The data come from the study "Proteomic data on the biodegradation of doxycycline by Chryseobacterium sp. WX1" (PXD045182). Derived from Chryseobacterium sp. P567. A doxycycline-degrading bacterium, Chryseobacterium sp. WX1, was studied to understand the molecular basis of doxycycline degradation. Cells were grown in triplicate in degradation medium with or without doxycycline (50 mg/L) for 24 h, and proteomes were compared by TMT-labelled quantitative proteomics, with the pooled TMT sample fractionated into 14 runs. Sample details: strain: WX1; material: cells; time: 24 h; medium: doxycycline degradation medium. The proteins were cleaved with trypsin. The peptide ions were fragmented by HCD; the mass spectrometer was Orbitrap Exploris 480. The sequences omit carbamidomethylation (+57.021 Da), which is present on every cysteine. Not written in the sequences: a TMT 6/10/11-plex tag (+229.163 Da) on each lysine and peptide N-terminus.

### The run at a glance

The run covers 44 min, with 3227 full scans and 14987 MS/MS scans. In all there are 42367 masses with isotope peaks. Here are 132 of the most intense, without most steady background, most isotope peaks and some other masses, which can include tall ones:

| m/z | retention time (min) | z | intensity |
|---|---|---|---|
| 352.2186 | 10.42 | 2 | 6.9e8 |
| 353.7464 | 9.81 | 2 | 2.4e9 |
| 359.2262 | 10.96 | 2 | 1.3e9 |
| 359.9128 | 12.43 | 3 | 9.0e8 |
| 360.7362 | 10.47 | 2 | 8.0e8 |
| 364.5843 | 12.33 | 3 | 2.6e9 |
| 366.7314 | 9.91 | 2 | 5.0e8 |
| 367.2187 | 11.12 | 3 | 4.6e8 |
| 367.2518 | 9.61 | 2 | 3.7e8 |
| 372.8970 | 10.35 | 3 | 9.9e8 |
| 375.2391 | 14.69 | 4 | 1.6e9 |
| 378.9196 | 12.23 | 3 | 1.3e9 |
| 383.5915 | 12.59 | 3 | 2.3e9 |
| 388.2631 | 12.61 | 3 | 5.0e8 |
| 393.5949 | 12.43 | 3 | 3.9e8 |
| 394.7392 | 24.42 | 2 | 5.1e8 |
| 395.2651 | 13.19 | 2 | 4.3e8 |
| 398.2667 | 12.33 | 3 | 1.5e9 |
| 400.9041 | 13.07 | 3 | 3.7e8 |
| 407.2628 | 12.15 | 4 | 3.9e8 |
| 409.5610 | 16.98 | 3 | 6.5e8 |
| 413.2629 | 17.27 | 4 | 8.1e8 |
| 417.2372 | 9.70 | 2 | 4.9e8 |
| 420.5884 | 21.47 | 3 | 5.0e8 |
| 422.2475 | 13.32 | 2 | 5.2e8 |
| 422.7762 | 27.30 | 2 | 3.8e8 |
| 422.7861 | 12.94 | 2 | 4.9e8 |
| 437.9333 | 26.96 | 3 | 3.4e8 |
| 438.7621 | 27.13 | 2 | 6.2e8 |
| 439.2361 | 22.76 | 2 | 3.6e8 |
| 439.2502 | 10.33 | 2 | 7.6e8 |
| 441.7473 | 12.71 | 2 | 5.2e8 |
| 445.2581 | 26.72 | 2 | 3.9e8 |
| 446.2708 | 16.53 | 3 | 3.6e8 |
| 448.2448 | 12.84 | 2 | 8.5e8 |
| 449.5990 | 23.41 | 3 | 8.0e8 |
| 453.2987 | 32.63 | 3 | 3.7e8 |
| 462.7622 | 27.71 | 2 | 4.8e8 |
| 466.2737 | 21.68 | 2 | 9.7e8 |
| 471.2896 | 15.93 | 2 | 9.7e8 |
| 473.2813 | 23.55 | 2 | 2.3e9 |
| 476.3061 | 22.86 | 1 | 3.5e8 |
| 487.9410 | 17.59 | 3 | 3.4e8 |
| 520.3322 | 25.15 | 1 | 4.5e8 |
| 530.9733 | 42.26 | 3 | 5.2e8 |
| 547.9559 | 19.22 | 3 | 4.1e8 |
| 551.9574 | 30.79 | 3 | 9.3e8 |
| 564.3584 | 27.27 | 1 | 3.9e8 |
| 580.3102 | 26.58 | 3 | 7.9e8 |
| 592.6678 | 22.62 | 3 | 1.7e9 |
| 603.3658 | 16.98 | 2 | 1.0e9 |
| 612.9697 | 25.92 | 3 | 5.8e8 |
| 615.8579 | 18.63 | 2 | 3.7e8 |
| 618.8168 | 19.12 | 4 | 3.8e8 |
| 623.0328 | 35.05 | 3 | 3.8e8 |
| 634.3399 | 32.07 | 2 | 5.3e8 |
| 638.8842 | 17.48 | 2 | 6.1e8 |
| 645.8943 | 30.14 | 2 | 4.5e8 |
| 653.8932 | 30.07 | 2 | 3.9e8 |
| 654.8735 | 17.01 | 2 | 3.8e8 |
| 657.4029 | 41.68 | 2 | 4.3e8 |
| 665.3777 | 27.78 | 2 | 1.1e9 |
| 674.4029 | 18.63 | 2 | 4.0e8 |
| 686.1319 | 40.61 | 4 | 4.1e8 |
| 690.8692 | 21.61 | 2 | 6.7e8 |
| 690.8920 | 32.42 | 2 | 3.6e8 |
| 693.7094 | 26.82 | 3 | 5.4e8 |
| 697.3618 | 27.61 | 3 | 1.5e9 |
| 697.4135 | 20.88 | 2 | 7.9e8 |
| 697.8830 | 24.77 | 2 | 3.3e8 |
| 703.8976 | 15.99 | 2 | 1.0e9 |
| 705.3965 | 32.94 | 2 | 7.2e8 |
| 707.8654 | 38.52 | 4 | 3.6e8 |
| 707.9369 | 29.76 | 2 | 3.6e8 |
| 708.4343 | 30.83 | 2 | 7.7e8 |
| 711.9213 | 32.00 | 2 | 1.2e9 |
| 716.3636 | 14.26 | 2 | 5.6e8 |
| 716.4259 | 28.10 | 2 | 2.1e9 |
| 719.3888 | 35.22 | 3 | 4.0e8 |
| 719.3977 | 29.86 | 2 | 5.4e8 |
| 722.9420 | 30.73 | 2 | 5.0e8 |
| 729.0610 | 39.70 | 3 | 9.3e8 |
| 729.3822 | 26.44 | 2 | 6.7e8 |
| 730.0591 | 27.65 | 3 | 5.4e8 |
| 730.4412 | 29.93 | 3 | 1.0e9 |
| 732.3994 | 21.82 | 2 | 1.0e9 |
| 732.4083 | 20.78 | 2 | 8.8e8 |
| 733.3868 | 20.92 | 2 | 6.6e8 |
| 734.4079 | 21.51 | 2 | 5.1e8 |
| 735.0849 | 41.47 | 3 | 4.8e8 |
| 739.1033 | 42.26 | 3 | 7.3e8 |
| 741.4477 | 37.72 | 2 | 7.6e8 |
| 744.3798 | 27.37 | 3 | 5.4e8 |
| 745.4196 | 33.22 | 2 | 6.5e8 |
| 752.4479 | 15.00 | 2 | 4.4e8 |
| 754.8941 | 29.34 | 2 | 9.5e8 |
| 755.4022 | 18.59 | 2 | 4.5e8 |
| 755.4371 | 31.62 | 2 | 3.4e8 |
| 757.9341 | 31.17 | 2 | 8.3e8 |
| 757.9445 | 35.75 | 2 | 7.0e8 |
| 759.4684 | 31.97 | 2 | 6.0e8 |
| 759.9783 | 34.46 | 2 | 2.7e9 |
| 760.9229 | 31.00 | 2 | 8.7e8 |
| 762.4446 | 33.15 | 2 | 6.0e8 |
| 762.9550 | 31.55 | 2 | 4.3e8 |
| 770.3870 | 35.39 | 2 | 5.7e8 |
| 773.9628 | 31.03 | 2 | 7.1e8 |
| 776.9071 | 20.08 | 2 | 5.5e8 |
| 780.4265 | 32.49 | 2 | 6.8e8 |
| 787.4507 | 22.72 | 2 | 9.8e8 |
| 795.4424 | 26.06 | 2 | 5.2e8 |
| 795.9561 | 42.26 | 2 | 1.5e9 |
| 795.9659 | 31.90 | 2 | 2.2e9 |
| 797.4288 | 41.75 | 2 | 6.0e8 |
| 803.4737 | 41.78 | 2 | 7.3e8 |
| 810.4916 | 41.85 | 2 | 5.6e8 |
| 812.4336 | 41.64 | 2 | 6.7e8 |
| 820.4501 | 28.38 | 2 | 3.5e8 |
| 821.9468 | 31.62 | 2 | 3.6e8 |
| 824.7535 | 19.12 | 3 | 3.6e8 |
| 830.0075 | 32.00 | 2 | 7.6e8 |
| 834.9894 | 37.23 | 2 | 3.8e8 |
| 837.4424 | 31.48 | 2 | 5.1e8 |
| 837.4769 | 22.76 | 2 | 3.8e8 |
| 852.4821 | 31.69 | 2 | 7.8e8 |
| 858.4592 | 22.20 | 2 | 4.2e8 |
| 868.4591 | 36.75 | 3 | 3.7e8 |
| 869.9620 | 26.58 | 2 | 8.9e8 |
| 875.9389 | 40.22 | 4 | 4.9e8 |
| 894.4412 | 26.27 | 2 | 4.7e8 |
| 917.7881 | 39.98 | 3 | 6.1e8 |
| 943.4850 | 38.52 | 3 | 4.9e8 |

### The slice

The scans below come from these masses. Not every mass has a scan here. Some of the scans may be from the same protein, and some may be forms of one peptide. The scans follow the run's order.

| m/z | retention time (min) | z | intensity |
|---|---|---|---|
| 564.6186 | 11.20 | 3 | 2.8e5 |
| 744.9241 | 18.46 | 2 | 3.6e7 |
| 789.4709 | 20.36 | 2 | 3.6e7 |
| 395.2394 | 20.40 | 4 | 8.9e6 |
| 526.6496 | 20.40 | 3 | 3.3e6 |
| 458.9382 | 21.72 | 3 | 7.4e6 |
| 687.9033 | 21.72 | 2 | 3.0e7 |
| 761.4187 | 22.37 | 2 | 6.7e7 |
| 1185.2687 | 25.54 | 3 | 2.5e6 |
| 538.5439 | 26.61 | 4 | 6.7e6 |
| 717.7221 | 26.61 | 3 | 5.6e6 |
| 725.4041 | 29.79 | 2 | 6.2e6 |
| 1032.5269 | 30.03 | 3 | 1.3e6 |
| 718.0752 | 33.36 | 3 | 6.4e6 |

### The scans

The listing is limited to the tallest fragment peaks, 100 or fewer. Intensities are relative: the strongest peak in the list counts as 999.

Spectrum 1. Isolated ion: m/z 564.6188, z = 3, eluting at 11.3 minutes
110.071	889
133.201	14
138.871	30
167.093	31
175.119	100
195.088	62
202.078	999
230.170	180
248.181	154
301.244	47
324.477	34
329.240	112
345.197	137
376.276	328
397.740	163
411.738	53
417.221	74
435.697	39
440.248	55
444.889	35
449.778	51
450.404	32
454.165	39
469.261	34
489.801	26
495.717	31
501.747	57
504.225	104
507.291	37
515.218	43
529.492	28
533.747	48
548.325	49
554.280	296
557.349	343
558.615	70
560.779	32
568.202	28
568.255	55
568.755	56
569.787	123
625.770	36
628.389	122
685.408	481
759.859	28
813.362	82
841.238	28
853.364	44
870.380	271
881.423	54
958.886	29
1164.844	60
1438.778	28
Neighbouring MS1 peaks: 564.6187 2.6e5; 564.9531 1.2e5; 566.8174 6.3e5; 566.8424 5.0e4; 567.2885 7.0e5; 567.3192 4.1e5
Ranked matches:
* VLDAGHGGSDHGANR (99%)
From: N-acetylmuramoyl-L-alanine amidase (EU348_12515, A0A411DU74, Chryseobacterium indologenes)
What each peak is: 110.071 imm H | 685.408 b5 | 557.349 b3 | 554.280 y5 | 870.380 y9 | 230.170 cleaved tag | 569.787 b10^2 | 628.389 b4 | 329.240 b1 | 504.225 y10^2 | 175.119 y1 | 813.362 y8 | 417.221 y4 | 558.615 prec-H2O^3 | 195.088 int. GH | 568.755 y12^2+i | 568.255 y12^2 | 440.248 b7^2 | 411.738 b6^2 | 301.244 a1 | 853.364 y9-NH3 | 435.697 y9^2 | 625.770 y13^2 | 560.779 b10-H2O^2 | 495.717 y10-NH3^2 | 167.093 int. GH-CO

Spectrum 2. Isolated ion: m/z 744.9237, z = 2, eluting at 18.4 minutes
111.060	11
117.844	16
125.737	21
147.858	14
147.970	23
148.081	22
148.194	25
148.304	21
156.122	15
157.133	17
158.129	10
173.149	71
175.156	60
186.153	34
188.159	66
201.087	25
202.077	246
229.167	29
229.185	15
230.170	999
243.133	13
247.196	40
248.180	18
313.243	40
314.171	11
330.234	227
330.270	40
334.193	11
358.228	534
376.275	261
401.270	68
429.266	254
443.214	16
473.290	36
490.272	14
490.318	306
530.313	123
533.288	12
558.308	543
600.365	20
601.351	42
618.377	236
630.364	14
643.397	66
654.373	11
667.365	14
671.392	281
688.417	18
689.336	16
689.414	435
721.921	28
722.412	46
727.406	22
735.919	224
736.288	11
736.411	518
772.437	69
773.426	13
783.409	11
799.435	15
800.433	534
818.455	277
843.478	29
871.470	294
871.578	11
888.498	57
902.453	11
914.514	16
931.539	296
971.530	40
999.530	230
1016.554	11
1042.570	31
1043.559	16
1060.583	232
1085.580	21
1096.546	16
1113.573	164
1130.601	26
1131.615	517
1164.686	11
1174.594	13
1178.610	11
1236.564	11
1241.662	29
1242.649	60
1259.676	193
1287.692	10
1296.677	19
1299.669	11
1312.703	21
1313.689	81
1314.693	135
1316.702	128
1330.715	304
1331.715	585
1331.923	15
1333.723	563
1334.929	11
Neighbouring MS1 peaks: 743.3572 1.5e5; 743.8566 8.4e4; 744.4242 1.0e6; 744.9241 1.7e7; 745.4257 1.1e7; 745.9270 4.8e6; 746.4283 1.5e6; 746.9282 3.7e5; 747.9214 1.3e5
Ranked matches:
* QAELEAQNK (99%)
From: DUF1049 domain-containing protein (EU348_13415, A0A411DP25, Chryseobacterium indologenes)
What each peak is: 230.170 cleaved tag | 558.308 b3 | 800.433 b5 | 358.228 b1 | 736.411 prec-NH3^2 | 1131.615 y8 | 689.414 y4 | 490.318 y2 | 931.539 y6 | 871.470 b6 | 671.392 b4 | 818.455 y5 | 376.275 y1 | 429.266 b2 | 618.377 y3 | 1060.583 y7 | 999.530 b7 | 330.234 a1 | 735.919 prec-H2O^2 | 1113.573 b8 | 530.313 a3 | 772.437 a5 | 401.270 a2 | 643.397 a4 | 601.351 y3-NH3 | 971.530 a7 | 473.290 y2-NH3 | 1042.570 y7-H2O | 843.478 a6 | 201.087 int. AE | 1085.580 a8 | 600.365 y3-H2O | 1043.559 y7-NH3 | 1096.546 b8-NH3 | 914.514 y6-NH3 | 443.214 int. AELE | 243.133 int. EL | 783.409 b5-NH3 | 314.171 int. AEL

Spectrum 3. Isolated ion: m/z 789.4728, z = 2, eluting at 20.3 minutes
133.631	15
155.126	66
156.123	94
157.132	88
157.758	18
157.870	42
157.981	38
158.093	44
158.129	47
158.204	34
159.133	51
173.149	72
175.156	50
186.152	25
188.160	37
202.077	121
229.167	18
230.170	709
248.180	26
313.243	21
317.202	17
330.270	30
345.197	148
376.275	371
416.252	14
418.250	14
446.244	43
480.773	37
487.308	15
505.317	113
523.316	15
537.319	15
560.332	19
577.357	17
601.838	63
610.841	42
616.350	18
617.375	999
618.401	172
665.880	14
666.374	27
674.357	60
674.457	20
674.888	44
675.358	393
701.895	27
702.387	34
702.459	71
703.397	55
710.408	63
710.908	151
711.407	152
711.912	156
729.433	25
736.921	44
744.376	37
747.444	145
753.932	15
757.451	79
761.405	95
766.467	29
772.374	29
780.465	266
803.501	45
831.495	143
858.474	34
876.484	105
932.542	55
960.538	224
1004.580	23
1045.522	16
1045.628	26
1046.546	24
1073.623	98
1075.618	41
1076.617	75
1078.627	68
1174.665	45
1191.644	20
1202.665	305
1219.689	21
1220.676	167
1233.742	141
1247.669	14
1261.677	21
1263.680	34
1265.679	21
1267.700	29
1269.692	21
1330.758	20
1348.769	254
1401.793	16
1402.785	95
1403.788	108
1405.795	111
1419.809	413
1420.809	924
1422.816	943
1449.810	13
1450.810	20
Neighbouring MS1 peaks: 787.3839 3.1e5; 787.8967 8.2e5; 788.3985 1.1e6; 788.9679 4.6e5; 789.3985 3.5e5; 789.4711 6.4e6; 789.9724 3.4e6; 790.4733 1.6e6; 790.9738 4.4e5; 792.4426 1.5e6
Ranked matches:
* DKEELEK (98%)
From: DUF1049 domain-containing protein (EU348_13415, A0A411DP25, Chryseobacterium indologenes)
What each peak is: 617.375 y6^2 | 230.170 cleaved tag | 376.275 y1 | 1202.665 b6 | 780.465 prec-H2O^2 | 960.538 b4 | 618.401 y3 | 345.197 b1 | 747.444 y4 | 831.495 b3 | 1233.742 y6 | 505.317 y2 | 876.484 y5 | 1073.623 b5 | 702.459 b2 | 601.838 b6^2 | 932.542 a4 | 803.501 a3 | 1174.665 a6 | 480.773 b4^2 | 858.474 y5-H2O | 1045.628 a5 | 729.433 y4-H2O | 674.457 a2 | 616.350 int. KEE | 317.202 a1 | 487.308 y2-H2O | 537.319 b5^2

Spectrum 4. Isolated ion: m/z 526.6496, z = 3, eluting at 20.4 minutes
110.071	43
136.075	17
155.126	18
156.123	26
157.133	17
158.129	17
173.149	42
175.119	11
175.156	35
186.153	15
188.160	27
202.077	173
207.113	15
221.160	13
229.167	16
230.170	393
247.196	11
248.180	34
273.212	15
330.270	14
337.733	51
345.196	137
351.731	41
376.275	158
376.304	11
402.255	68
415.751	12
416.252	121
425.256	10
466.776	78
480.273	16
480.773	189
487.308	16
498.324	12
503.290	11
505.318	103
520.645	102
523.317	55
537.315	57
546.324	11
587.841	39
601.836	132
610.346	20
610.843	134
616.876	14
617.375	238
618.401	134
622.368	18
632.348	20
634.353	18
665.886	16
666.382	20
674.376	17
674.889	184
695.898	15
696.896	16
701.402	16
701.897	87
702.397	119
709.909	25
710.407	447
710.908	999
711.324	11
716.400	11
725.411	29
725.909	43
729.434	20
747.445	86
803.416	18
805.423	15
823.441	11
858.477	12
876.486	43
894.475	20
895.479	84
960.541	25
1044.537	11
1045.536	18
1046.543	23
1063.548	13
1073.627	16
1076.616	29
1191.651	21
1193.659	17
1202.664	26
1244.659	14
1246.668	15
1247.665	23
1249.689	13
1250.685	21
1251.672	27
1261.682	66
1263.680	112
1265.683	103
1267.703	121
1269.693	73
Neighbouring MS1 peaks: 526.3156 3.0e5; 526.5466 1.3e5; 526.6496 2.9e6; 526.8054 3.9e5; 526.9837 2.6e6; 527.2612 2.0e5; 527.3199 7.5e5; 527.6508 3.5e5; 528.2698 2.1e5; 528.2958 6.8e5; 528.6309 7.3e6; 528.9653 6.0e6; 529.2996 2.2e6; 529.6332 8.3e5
Same neutral mass as scan 3, in a different charge state and at about the same time. Shared peaks include that scan's b6, b6^2, y1, y2, y3, y4, y5 and y6^2.
Ranked matches:
* DKEELEK (98%)
From: DUF1049 domain-containing protein (EU348_13415, A0A411DP25, Chryseobacterium indologenes)
What each peak is: 230.170 cleaved tag | 617.375 y6^2 | 480.773 b4^2 | 376.275 y1 | 345.196 b1 | 618.401 y3 | 601.836 b6^2 | 416.252 b3^2 | 505.318 y2 | 520.645 prec-H2O^3 | 747.445 y4 | 537.315 b5^2 | 876.486 y5 | 351.731 b2^2 | 1202.664 b6 | 960.541 b4 | 729.434 y4-H2O | 487.308 y2-H2O | 1073.627 b5 | 858.477 y5-H2O

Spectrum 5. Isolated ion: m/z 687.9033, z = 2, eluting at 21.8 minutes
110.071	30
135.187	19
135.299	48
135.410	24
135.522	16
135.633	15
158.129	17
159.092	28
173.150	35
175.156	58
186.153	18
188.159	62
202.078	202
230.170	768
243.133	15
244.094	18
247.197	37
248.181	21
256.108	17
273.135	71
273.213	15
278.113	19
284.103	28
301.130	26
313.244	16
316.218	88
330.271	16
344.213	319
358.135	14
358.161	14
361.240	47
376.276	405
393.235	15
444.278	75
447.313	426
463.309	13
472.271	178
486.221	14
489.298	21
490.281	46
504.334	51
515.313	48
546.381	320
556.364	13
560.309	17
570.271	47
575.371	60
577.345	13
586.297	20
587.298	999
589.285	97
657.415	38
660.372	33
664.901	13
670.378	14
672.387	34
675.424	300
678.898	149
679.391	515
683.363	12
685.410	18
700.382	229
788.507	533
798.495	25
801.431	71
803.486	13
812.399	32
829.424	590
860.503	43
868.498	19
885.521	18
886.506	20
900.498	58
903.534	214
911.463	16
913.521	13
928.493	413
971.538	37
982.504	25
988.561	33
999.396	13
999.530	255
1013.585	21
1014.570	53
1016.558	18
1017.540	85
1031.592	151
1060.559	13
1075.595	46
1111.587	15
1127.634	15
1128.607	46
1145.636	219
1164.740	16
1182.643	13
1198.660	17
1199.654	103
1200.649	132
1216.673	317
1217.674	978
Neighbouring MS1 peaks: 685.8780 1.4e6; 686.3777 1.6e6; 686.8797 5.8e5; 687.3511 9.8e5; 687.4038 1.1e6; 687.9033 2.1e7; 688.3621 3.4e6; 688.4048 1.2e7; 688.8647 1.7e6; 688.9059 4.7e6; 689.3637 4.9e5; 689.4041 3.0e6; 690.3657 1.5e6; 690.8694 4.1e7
Ranked matches:
* NENLEVAK (99%)
From: N-acetylmuramoyl-L-alanine amidase (EU348_12515, A0A411DU74, Chryseobacterium indologenes)
What each peak is: 587.298 b3 | 230.170 cleaved tag | 829.424 b5 | 788.507 y5 | 679.391 prec-NH3^2 | 447.313 y2 | 928.493 b6 | 376.276 y1 | 546.381 y3 | 344.213 b1 | 675.424 y4 | 999.530 b7 | 700.382 b4 | 1031.592 y7 | 678.898 prec-H2O^2 | 316.218 a1 | 801.431 a5 | 900.498 a6 | 1014.570 y7-NH3 | 570.271 b3-NH3 | 657.415 y4-H2O | 971.538 a7 | 672.387 a4 | 812.399 b5-NH3 | 982.504 b7-NH3 | 1013.585 y7-H2O | 244.094 int. EN | 885.521 y6-NH3 | 911.463 b6-NH3 | 243.133 int. LE | 486.221 int. ENLE

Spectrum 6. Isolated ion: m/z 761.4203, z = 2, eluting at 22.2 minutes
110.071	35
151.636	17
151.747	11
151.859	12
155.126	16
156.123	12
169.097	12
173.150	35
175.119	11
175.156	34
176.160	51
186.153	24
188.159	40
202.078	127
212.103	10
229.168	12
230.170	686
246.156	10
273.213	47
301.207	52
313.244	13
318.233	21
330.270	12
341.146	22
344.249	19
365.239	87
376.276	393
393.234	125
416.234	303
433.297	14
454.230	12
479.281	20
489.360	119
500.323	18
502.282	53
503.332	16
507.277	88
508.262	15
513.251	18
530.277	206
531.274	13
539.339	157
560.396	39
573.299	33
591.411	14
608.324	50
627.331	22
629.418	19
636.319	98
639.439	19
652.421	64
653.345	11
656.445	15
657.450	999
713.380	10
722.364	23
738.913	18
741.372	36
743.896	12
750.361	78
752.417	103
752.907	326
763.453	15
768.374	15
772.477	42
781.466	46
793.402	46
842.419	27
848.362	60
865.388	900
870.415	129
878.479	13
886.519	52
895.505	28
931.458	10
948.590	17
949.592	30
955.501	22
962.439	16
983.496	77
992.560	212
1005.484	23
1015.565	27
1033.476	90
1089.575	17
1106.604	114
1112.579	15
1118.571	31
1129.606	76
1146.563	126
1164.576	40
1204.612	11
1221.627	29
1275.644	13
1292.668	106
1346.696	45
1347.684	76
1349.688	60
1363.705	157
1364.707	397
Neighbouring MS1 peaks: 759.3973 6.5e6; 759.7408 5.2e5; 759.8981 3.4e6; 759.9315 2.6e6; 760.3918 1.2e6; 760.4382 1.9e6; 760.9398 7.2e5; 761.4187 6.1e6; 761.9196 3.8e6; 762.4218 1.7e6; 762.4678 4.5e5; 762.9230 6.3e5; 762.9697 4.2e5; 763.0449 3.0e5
Ranked matches:
* YNENDPALK (99%)
From: N-acetylmuramoyl-L-alanine amidase (EU348_12515, A0A411DU74, Chryseobacterium indologenes)
What each peak is: 657.450 y4 | 865.388 b5 | 230.170 cleaved tag | 376.276 y1 | 752.907 prec-NH3^2 | 1146.563 b8 | 393.234 b1 | 489.360 y2 | 752.417 prec-H2O^2 | 636.319 b3 | 1033.476 b7 | 507.277 b2 | 365.239 a1 | 750.361 b4 | 1129.606 y8 | 848.362 b5-NH3 | 886.519 y6 | 608.324 a3 | 772.477 y5 | 560.396 y3 | 1118.571 a8 | 1015.565 y7 | 1005.484 a7 | 722.364 a4 | 479.281 a2 | 639.439 y4-H2O | 962.439 b6 | 1112.579 y8-NH3 | 169.097 int. PA

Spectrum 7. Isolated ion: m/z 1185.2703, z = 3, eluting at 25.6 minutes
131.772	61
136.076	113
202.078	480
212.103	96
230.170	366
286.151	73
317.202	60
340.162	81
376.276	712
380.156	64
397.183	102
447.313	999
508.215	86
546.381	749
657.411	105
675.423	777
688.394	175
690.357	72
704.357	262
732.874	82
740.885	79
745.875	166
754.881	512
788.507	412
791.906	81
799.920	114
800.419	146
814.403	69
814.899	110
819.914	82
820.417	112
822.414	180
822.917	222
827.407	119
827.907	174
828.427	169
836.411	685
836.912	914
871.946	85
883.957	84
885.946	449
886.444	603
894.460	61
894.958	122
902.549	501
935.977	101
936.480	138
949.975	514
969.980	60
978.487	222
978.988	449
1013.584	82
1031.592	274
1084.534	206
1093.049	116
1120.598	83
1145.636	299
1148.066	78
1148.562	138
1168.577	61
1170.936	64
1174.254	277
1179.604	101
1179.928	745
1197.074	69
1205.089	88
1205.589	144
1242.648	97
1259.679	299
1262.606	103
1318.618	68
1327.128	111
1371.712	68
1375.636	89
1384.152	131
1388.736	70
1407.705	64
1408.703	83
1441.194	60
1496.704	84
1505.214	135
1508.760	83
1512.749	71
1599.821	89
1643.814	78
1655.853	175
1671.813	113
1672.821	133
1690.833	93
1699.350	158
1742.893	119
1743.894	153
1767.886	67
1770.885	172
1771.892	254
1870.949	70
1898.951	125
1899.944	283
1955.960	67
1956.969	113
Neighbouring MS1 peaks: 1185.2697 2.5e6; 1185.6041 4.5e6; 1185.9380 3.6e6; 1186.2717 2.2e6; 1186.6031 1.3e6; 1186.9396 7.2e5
Against scan 5, this peptide measures about 2179.00 Da heavier. Shared peaks include that scan's y1, y2, y3, y4, y5 and y7.
Ranked matches:
* SSQRPTAYGTETYVQGPNQNNENLEVAK (99%)
From: N-acetylmuramoyl-L-alanine amidase (EU348_12515, A0A411DU74, Chryseobacterium indologenes)
What each peak is: 447.313 y2 | 836.912 b13^2+i | 675.423 y4 | 546.381 y3 | 376.276 y1 | 836.411 b13^2 | 886.444 b14^2+i | 949.975 b15^2 | 754.881 b12^2 | 902.549 y6 | 885.946 b14^2 | 978.988 b16^2+i | 788.507 y5 | 230.170 cleaved tag | 1145.636 y8 | 1259.679 y9 | 1031.592 y7 | 704.357 b11^2 | 1771.892 b14+i | 978.487 b16^2 | 688.394 b4 | 1655.853 y13 | 827.907 b13-NH3^2 | 1770.885 b14 | 828.427 y13^2 | 745.875 b12-H2O^2 | 1743.894 a14+i | 800.419 y12^2+i | 1205.589 b20^2+i | 1148.562 b19^2+i | 1672.821 b13+i | 1898.951 b15 | 827.407 b13-H2O^2 | 1742.893 a14 | 799.920 y12^2 | 136.076 imm Y | 1671.813 b13 | 1956.969 b16+i | 820.417 y13-NH3^2+i | 657.411 y4-H2O | 397.183 int. QGPN | 1242.648 y9-NH3 | 212.103 int. PN | 1205.089 b20^2 | 1120.598 b8 | 1508.760 b12 | 1408.703 b11+i | 819.914 y13-NH3^2 | 1013.584 y7-H2O | 340.162 int. PNQ | 1148.066 b19^2 | 1643.814 a13 | 1870.949 a15 | 1955.960 b16 | 1407.705 b11 | 317.202 b1 | 969.980 b16-NH3^2

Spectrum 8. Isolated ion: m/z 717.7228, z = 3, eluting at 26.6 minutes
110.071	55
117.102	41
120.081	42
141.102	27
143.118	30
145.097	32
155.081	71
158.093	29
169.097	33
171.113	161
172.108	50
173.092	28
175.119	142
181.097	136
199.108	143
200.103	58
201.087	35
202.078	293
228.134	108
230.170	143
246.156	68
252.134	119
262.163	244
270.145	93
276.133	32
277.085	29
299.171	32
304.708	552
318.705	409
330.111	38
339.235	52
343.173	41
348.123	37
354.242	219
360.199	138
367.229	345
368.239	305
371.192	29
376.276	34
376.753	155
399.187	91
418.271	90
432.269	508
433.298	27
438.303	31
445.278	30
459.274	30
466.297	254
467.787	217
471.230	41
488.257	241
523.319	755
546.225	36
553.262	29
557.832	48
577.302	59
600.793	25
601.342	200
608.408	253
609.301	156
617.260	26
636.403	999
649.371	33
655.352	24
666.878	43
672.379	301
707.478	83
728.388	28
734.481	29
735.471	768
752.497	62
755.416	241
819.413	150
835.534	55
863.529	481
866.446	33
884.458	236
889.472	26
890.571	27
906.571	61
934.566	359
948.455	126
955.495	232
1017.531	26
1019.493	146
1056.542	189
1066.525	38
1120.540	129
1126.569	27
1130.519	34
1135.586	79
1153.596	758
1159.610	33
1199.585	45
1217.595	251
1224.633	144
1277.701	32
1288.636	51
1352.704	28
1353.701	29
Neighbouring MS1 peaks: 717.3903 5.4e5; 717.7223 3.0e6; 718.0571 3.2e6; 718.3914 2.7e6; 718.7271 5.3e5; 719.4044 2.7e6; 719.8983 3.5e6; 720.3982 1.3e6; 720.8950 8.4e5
Ranked matches:
* HVGIVQAPTAEM[+15.9949]ALQNAR (99%)
From: 1,2-phenylacetyl-CoA epoxidase subunit B (EU348_20030, A0A411DSN4, Chryseobacterium indologenes)
What each peak is: 636.403 b4 | 735.471 b5 | 1153.596 y11-CH4SO | 523.319 b3 | 432.269 b6^2 | 863.529 b6 | 318.705 b4^2 | 934.566 b7 | 367.229 b1 | 368.239 b5^2 | 672.379 y6 | 466.297 b2 | 608.408 a4 | 1217.595 y11 | 262.163 b3^2 | 755.416 y7-CH4SO | 488.257 y4 | 884.458 y17-NH3^2 | 955.495 y9-CH4SO | 467.787 b7^2 | 601.342 y5 | 1056.542 y10-CH4SO | 171.113 int. GI | 609.301 y11^2 | 819.413 y7 | 1019.493 y9 | 1224.633 y12-CH4SO | 230.170 cleaved tag | 199.108 int. PT | 175.119 y1 | 360.199 y3 | 181.097 int. PT-H2O | 1120.540 y10 | 948.455 y8 | 252.134 int. APT-H2O | 228.134 int. VQ | 270.145 int. APT | 399.187 int. PTAE | 707.478 a5 | 155.081 int. TA-H2O | 246.156 y2 | 906.571 a7 | 577.302 y11-CH4SO^2 | 200.103 int. QA | 835.534 a6 | 110.071 imm H | 339.235 a1 | 1288.636 y12 | 172.108 int. QA-CO | 557.832 b9-H2O^2 | 1199.585 y11-H2O | 666.878 b11^2 | 343.173 y3-NH3 | 471.230 y4-NH3 | 330.111 int. AEM[+15.9949]-H2O | 348.123 int. AEM[+15.9949] | 546.225 int. PTAEM[+15.9949] | 201.087 int. AE | 169.097 int. AP | 299.171 int. VQA | 145.097 int. TA-CO | 438.303 a2 | 459.274 b7-NH3^2 | 143.118 int. GI-CO | 277.085 int. EM[+15.9949] | 158.093 y1-NH3 | 173.092 int. TA | 141.102 int. AP-CO | 617.260 int. PTAEM[+15.9949]A | 600.793 y11-NH3^2 | 655.352 y6-NH3

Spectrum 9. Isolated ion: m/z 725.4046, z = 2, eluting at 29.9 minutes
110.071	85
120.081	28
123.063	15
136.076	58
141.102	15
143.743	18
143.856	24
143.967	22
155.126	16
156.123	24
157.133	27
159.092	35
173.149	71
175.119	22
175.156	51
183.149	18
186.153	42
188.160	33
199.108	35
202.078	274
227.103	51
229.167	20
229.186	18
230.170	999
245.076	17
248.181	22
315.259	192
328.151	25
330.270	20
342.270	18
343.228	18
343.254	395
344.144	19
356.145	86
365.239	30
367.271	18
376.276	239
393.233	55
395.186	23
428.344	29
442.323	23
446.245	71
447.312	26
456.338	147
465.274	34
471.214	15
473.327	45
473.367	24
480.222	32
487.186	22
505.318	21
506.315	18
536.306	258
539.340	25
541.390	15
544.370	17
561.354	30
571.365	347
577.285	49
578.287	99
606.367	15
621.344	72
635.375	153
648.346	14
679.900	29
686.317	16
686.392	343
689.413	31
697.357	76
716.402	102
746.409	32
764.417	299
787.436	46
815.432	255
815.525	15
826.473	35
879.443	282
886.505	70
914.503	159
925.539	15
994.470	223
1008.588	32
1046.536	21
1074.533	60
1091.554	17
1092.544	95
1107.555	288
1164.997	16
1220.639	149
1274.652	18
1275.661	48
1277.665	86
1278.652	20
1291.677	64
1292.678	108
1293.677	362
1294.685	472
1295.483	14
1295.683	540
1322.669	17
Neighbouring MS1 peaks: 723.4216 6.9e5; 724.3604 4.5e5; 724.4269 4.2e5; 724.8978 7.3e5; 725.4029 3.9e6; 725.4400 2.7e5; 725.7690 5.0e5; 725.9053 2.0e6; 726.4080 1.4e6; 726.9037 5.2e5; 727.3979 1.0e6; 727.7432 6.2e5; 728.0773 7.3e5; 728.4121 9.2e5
Ranked matches:
* LLDDEVCK (99%)
From: DUF2236 domain-containing protein (EU348_06405, A0A411DKE6, Chryseobacterium indologenes)
What each peak is: 230.170 cleaved tag | 343.254 b1 | 571.365 b3 | 686.392 b4 | 764.417 y4 | 1107.555 y7 | 879.443 y5 | 536.306 y2 | 815.432 b5 | 376.276 y1 | 994.470 y6 | 315.259 a1 | 914.503 b6 | 635.375 y3 | 456.338 b2 | 716.402 prec-H2O^2 | 886.505 a6 | 1074.533 b7 | 787.436 a5 | 746.409 y4-H2O | 428.344 a2 | 1046.536 a7 | 344.144 int. LDD | 245.076 int. DE

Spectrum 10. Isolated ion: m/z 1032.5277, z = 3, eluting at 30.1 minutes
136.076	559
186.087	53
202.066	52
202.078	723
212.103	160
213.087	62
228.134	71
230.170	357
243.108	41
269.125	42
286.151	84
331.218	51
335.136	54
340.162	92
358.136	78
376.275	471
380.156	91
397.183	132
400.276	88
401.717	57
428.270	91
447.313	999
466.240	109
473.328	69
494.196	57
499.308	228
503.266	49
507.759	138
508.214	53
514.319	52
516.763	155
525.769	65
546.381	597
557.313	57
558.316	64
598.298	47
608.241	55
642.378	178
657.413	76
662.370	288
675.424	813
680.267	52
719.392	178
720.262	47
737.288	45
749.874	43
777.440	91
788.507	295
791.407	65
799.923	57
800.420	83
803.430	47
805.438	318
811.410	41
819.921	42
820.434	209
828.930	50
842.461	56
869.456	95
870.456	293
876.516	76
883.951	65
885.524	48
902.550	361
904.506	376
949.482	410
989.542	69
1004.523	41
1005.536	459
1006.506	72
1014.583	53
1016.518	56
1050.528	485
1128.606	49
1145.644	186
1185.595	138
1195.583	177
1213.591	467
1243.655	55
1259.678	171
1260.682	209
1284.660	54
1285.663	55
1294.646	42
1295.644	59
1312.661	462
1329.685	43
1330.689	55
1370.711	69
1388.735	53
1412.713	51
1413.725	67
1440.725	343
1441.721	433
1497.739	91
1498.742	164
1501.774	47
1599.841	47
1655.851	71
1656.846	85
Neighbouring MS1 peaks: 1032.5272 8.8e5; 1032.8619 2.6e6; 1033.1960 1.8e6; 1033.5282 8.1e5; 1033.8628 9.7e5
Compared with scan 7, this peptide measures about 458.23 Da lighter. Recurring here: scan 7's y3, y4, y5, y6, y8, y9, y12^2 and y13. Moved by the same mass: that scan's b8 to 662.370 (b4 here), b11 to 949.482 (b7 here), b12 to 1050.528 (b8 here), b13 to 1213.591 (b9 here), b14 to 1312.661 (b10 here).
Ranked matches:
* PTAYGTETYVQGPNQNNENLEVAK (99%)
From: N-acetylmuramoyl-L-alanine amidase (EU348_12515, A0A411DU74, Chryseobacterium indologenes)
What each peak is: 447.313 y2 | 675.424 y4 | 546.381 y3 | 136.076 imm Y | 1050.528 b8 | 376.275 y1 | 1213.591 b9 | 1312.661 b10 | 1441.721 b11+i | 949.482 b7 | 902.550 y6 | 230.170 cleaved tag | 1440.725 b11 | 788.507 y5 | 662.370 b4 | 499.308 b3 | 820.434 b6 | 1260.682 y9+i | 1145.644 y8 | 719.392 b5 | 1195.583 b9-H2O | 1259.678 y9 | 1498.742 b12+i | 212.103 int. PN | 1185.595 a9 | 397.183 int. QGPN | 340.162 int. PNQ | 428.270 b2 | 1497.739 b12 | 400.276 a2 | 1656.846 y13+i | 800.420 y12^2+i | 358.136 int. NNE | 657.413 y4-H2O | 228.134 int. VQ | 1655.851 y13 | 1370.711 y10-NH3 | 883.951 y14-NH3^2 | 791.407 y12-NH3^2 | 1295.644 b10-H2O+i | 799.923 y12^2 | 1285.663 a10+i | 1284.660 a10 | 186.087 int. QG | 1128.606 y8-NH3 | 885.524 y6-NH3 | 1501.774 y11 | 269.125 int. GPN | 819.921 y13-NH3^2 | 1294.646 b10-H2O | 243.108 int. NQ

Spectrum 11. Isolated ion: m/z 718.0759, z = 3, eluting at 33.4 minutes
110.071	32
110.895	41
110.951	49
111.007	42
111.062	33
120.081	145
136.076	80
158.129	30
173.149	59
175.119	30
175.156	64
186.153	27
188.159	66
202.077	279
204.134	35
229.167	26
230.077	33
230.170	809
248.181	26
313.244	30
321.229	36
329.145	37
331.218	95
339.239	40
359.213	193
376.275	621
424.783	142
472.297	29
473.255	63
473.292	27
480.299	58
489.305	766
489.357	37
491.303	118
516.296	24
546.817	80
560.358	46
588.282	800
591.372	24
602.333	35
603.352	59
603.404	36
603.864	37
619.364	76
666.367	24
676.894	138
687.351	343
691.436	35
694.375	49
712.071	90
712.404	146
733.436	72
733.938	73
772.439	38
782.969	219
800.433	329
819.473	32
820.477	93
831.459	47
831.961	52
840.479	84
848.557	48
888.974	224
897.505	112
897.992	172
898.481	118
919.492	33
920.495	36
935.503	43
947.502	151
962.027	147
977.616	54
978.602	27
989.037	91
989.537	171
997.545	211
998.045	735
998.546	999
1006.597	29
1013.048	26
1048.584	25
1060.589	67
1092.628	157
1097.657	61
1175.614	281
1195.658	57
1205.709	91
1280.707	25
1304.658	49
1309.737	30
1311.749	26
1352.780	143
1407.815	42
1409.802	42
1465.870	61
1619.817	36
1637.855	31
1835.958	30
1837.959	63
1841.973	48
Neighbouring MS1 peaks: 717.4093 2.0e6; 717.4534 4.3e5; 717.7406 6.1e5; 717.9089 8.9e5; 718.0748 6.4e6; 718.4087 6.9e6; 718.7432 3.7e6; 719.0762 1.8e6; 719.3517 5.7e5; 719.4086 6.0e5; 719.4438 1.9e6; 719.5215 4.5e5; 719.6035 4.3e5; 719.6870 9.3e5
Ranked matches:
* ENDVIFLDEKDK (99%)
From: N-acetylmuramoyl-L-alanine amidase (EU348_12515, A0A411DU74, Chryseobacterium indologenes)
What each peak is: 230.170 cleaved tag | 588.282 b3 | 489.305 y4^2 | 376.275 y1 | 687.351 b4 | 800.433 b5 | 1175.614 b8 | 888.974 b11^2 | 782.969 y9^2 | 359.213 b1 | 1092.628 y5 | 947.502 b6 | 712.404 prec-NH3^3 | 120.081 imm F | 1352.780 y7 | 424.783 y3^2 | 676.894 y7^2 | 491.303 y2 | 897.505 y11^2 | 331.218 a1 | 1205.709 y6 | 712.071 prec-H2O^3 | 840.479 y10^2 | 546.817 y5^2 | 733.938 y8^2+i | 733.436 y8^2 | 1060.589 b7 | 473.255 b2 | 1465.870 y8 | 480.299 y4-H2O^2 | 831.961 b10^2+i | 1304.658 b9 | 848.557 y3 | 831.459 b10^2 | 772.439 a5 | 329.145 int. NDV | 602.333 int. DEK | 230.077 int. ND | 473.292 y2-H2O

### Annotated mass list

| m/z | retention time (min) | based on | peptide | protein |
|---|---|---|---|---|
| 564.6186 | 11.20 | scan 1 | VLDAGHGGSDHGANR | N-acetylmuramoyl-L-alanine amidase (A0A411DU74) |
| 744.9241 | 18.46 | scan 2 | QAELEAQNK | DUF1049 domain-containing protein (A0A411DP25) |
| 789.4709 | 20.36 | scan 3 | DKEELEK | DUF1049 domain-containing protein (A0A411DP25) |
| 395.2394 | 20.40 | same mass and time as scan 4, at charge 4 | DKEELEK | DUF1049 domain-containing protein (A0A411DP25) |
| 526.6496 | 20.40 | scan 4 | DKEELEK | DUF1049 domain-containing protein (A0A411DP25) |
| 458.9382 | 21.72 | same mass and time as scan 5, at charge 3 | NENLEVAK | N-acetylmuramoyl-L-alanine amidase (A0A411DU74) |
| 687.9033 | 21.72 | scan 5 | NENLEVAK | N-acetylmuramoyl-L-alanine amidase (A0A411DU74) |
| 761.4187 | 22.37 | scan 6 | YNENDPALK | N-acetylmuramoyl-L-alanine amidase (A0A411DU74) |
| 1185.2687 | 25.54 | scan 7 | SSQRPTAYGTETYVQGPNQNNENLEVAK | N-acetylmuramoyl-L-alanine amidase (A0A411DU74) |
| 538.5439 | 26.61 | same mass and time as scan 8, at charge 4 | HVGIVQAPTAEM[+15.9949]ALQNAR | 1,2-phenylacetyl-CoA epoxidase subunit B (A0A411DSN4) |
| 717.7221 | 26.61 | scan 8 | HVGIVQAPTAEM[+15.9949]ALQNAR | 1,2-phenylacetyl-CoA epoxidase subunit B (A0A411DSN4) |
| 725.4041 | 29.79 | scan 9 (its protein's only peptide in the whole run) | LLDDEVCK | DUF2236 domain-containing protein (A0A411DKE6) (rests on one peptide) |
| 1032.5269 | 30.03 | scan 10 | PTAYGTETYVQGPNQNNENLEVAK | N-acetylmuramoyl-L-alanine amidase (A0A411DU74) |
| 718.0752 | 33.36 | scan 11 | ENDVIFLDEKDK | N-acetylmuramoyl-L-alanine amidase (A0A411DU74) |

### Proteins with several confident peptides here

- Scans 1, 5, 6, 7, 10 and 11: 6 peptides of N-acetylmuramoyl-L-alanine amidase (EU348_12515, A0A411DU74, Chryseobacterium indologenes). These scans cover residues 16-30, 97-124, 126-137 and 281-289 of its 414 residues.
- Scans 2, 3 and 4: 2 peptides of DUF1049 domain-containing protein (EU348_13415, A0A411DP25, Chryseobacterium indologenes). These scans cover residues 76-82 and 91-99 of its 103 residues.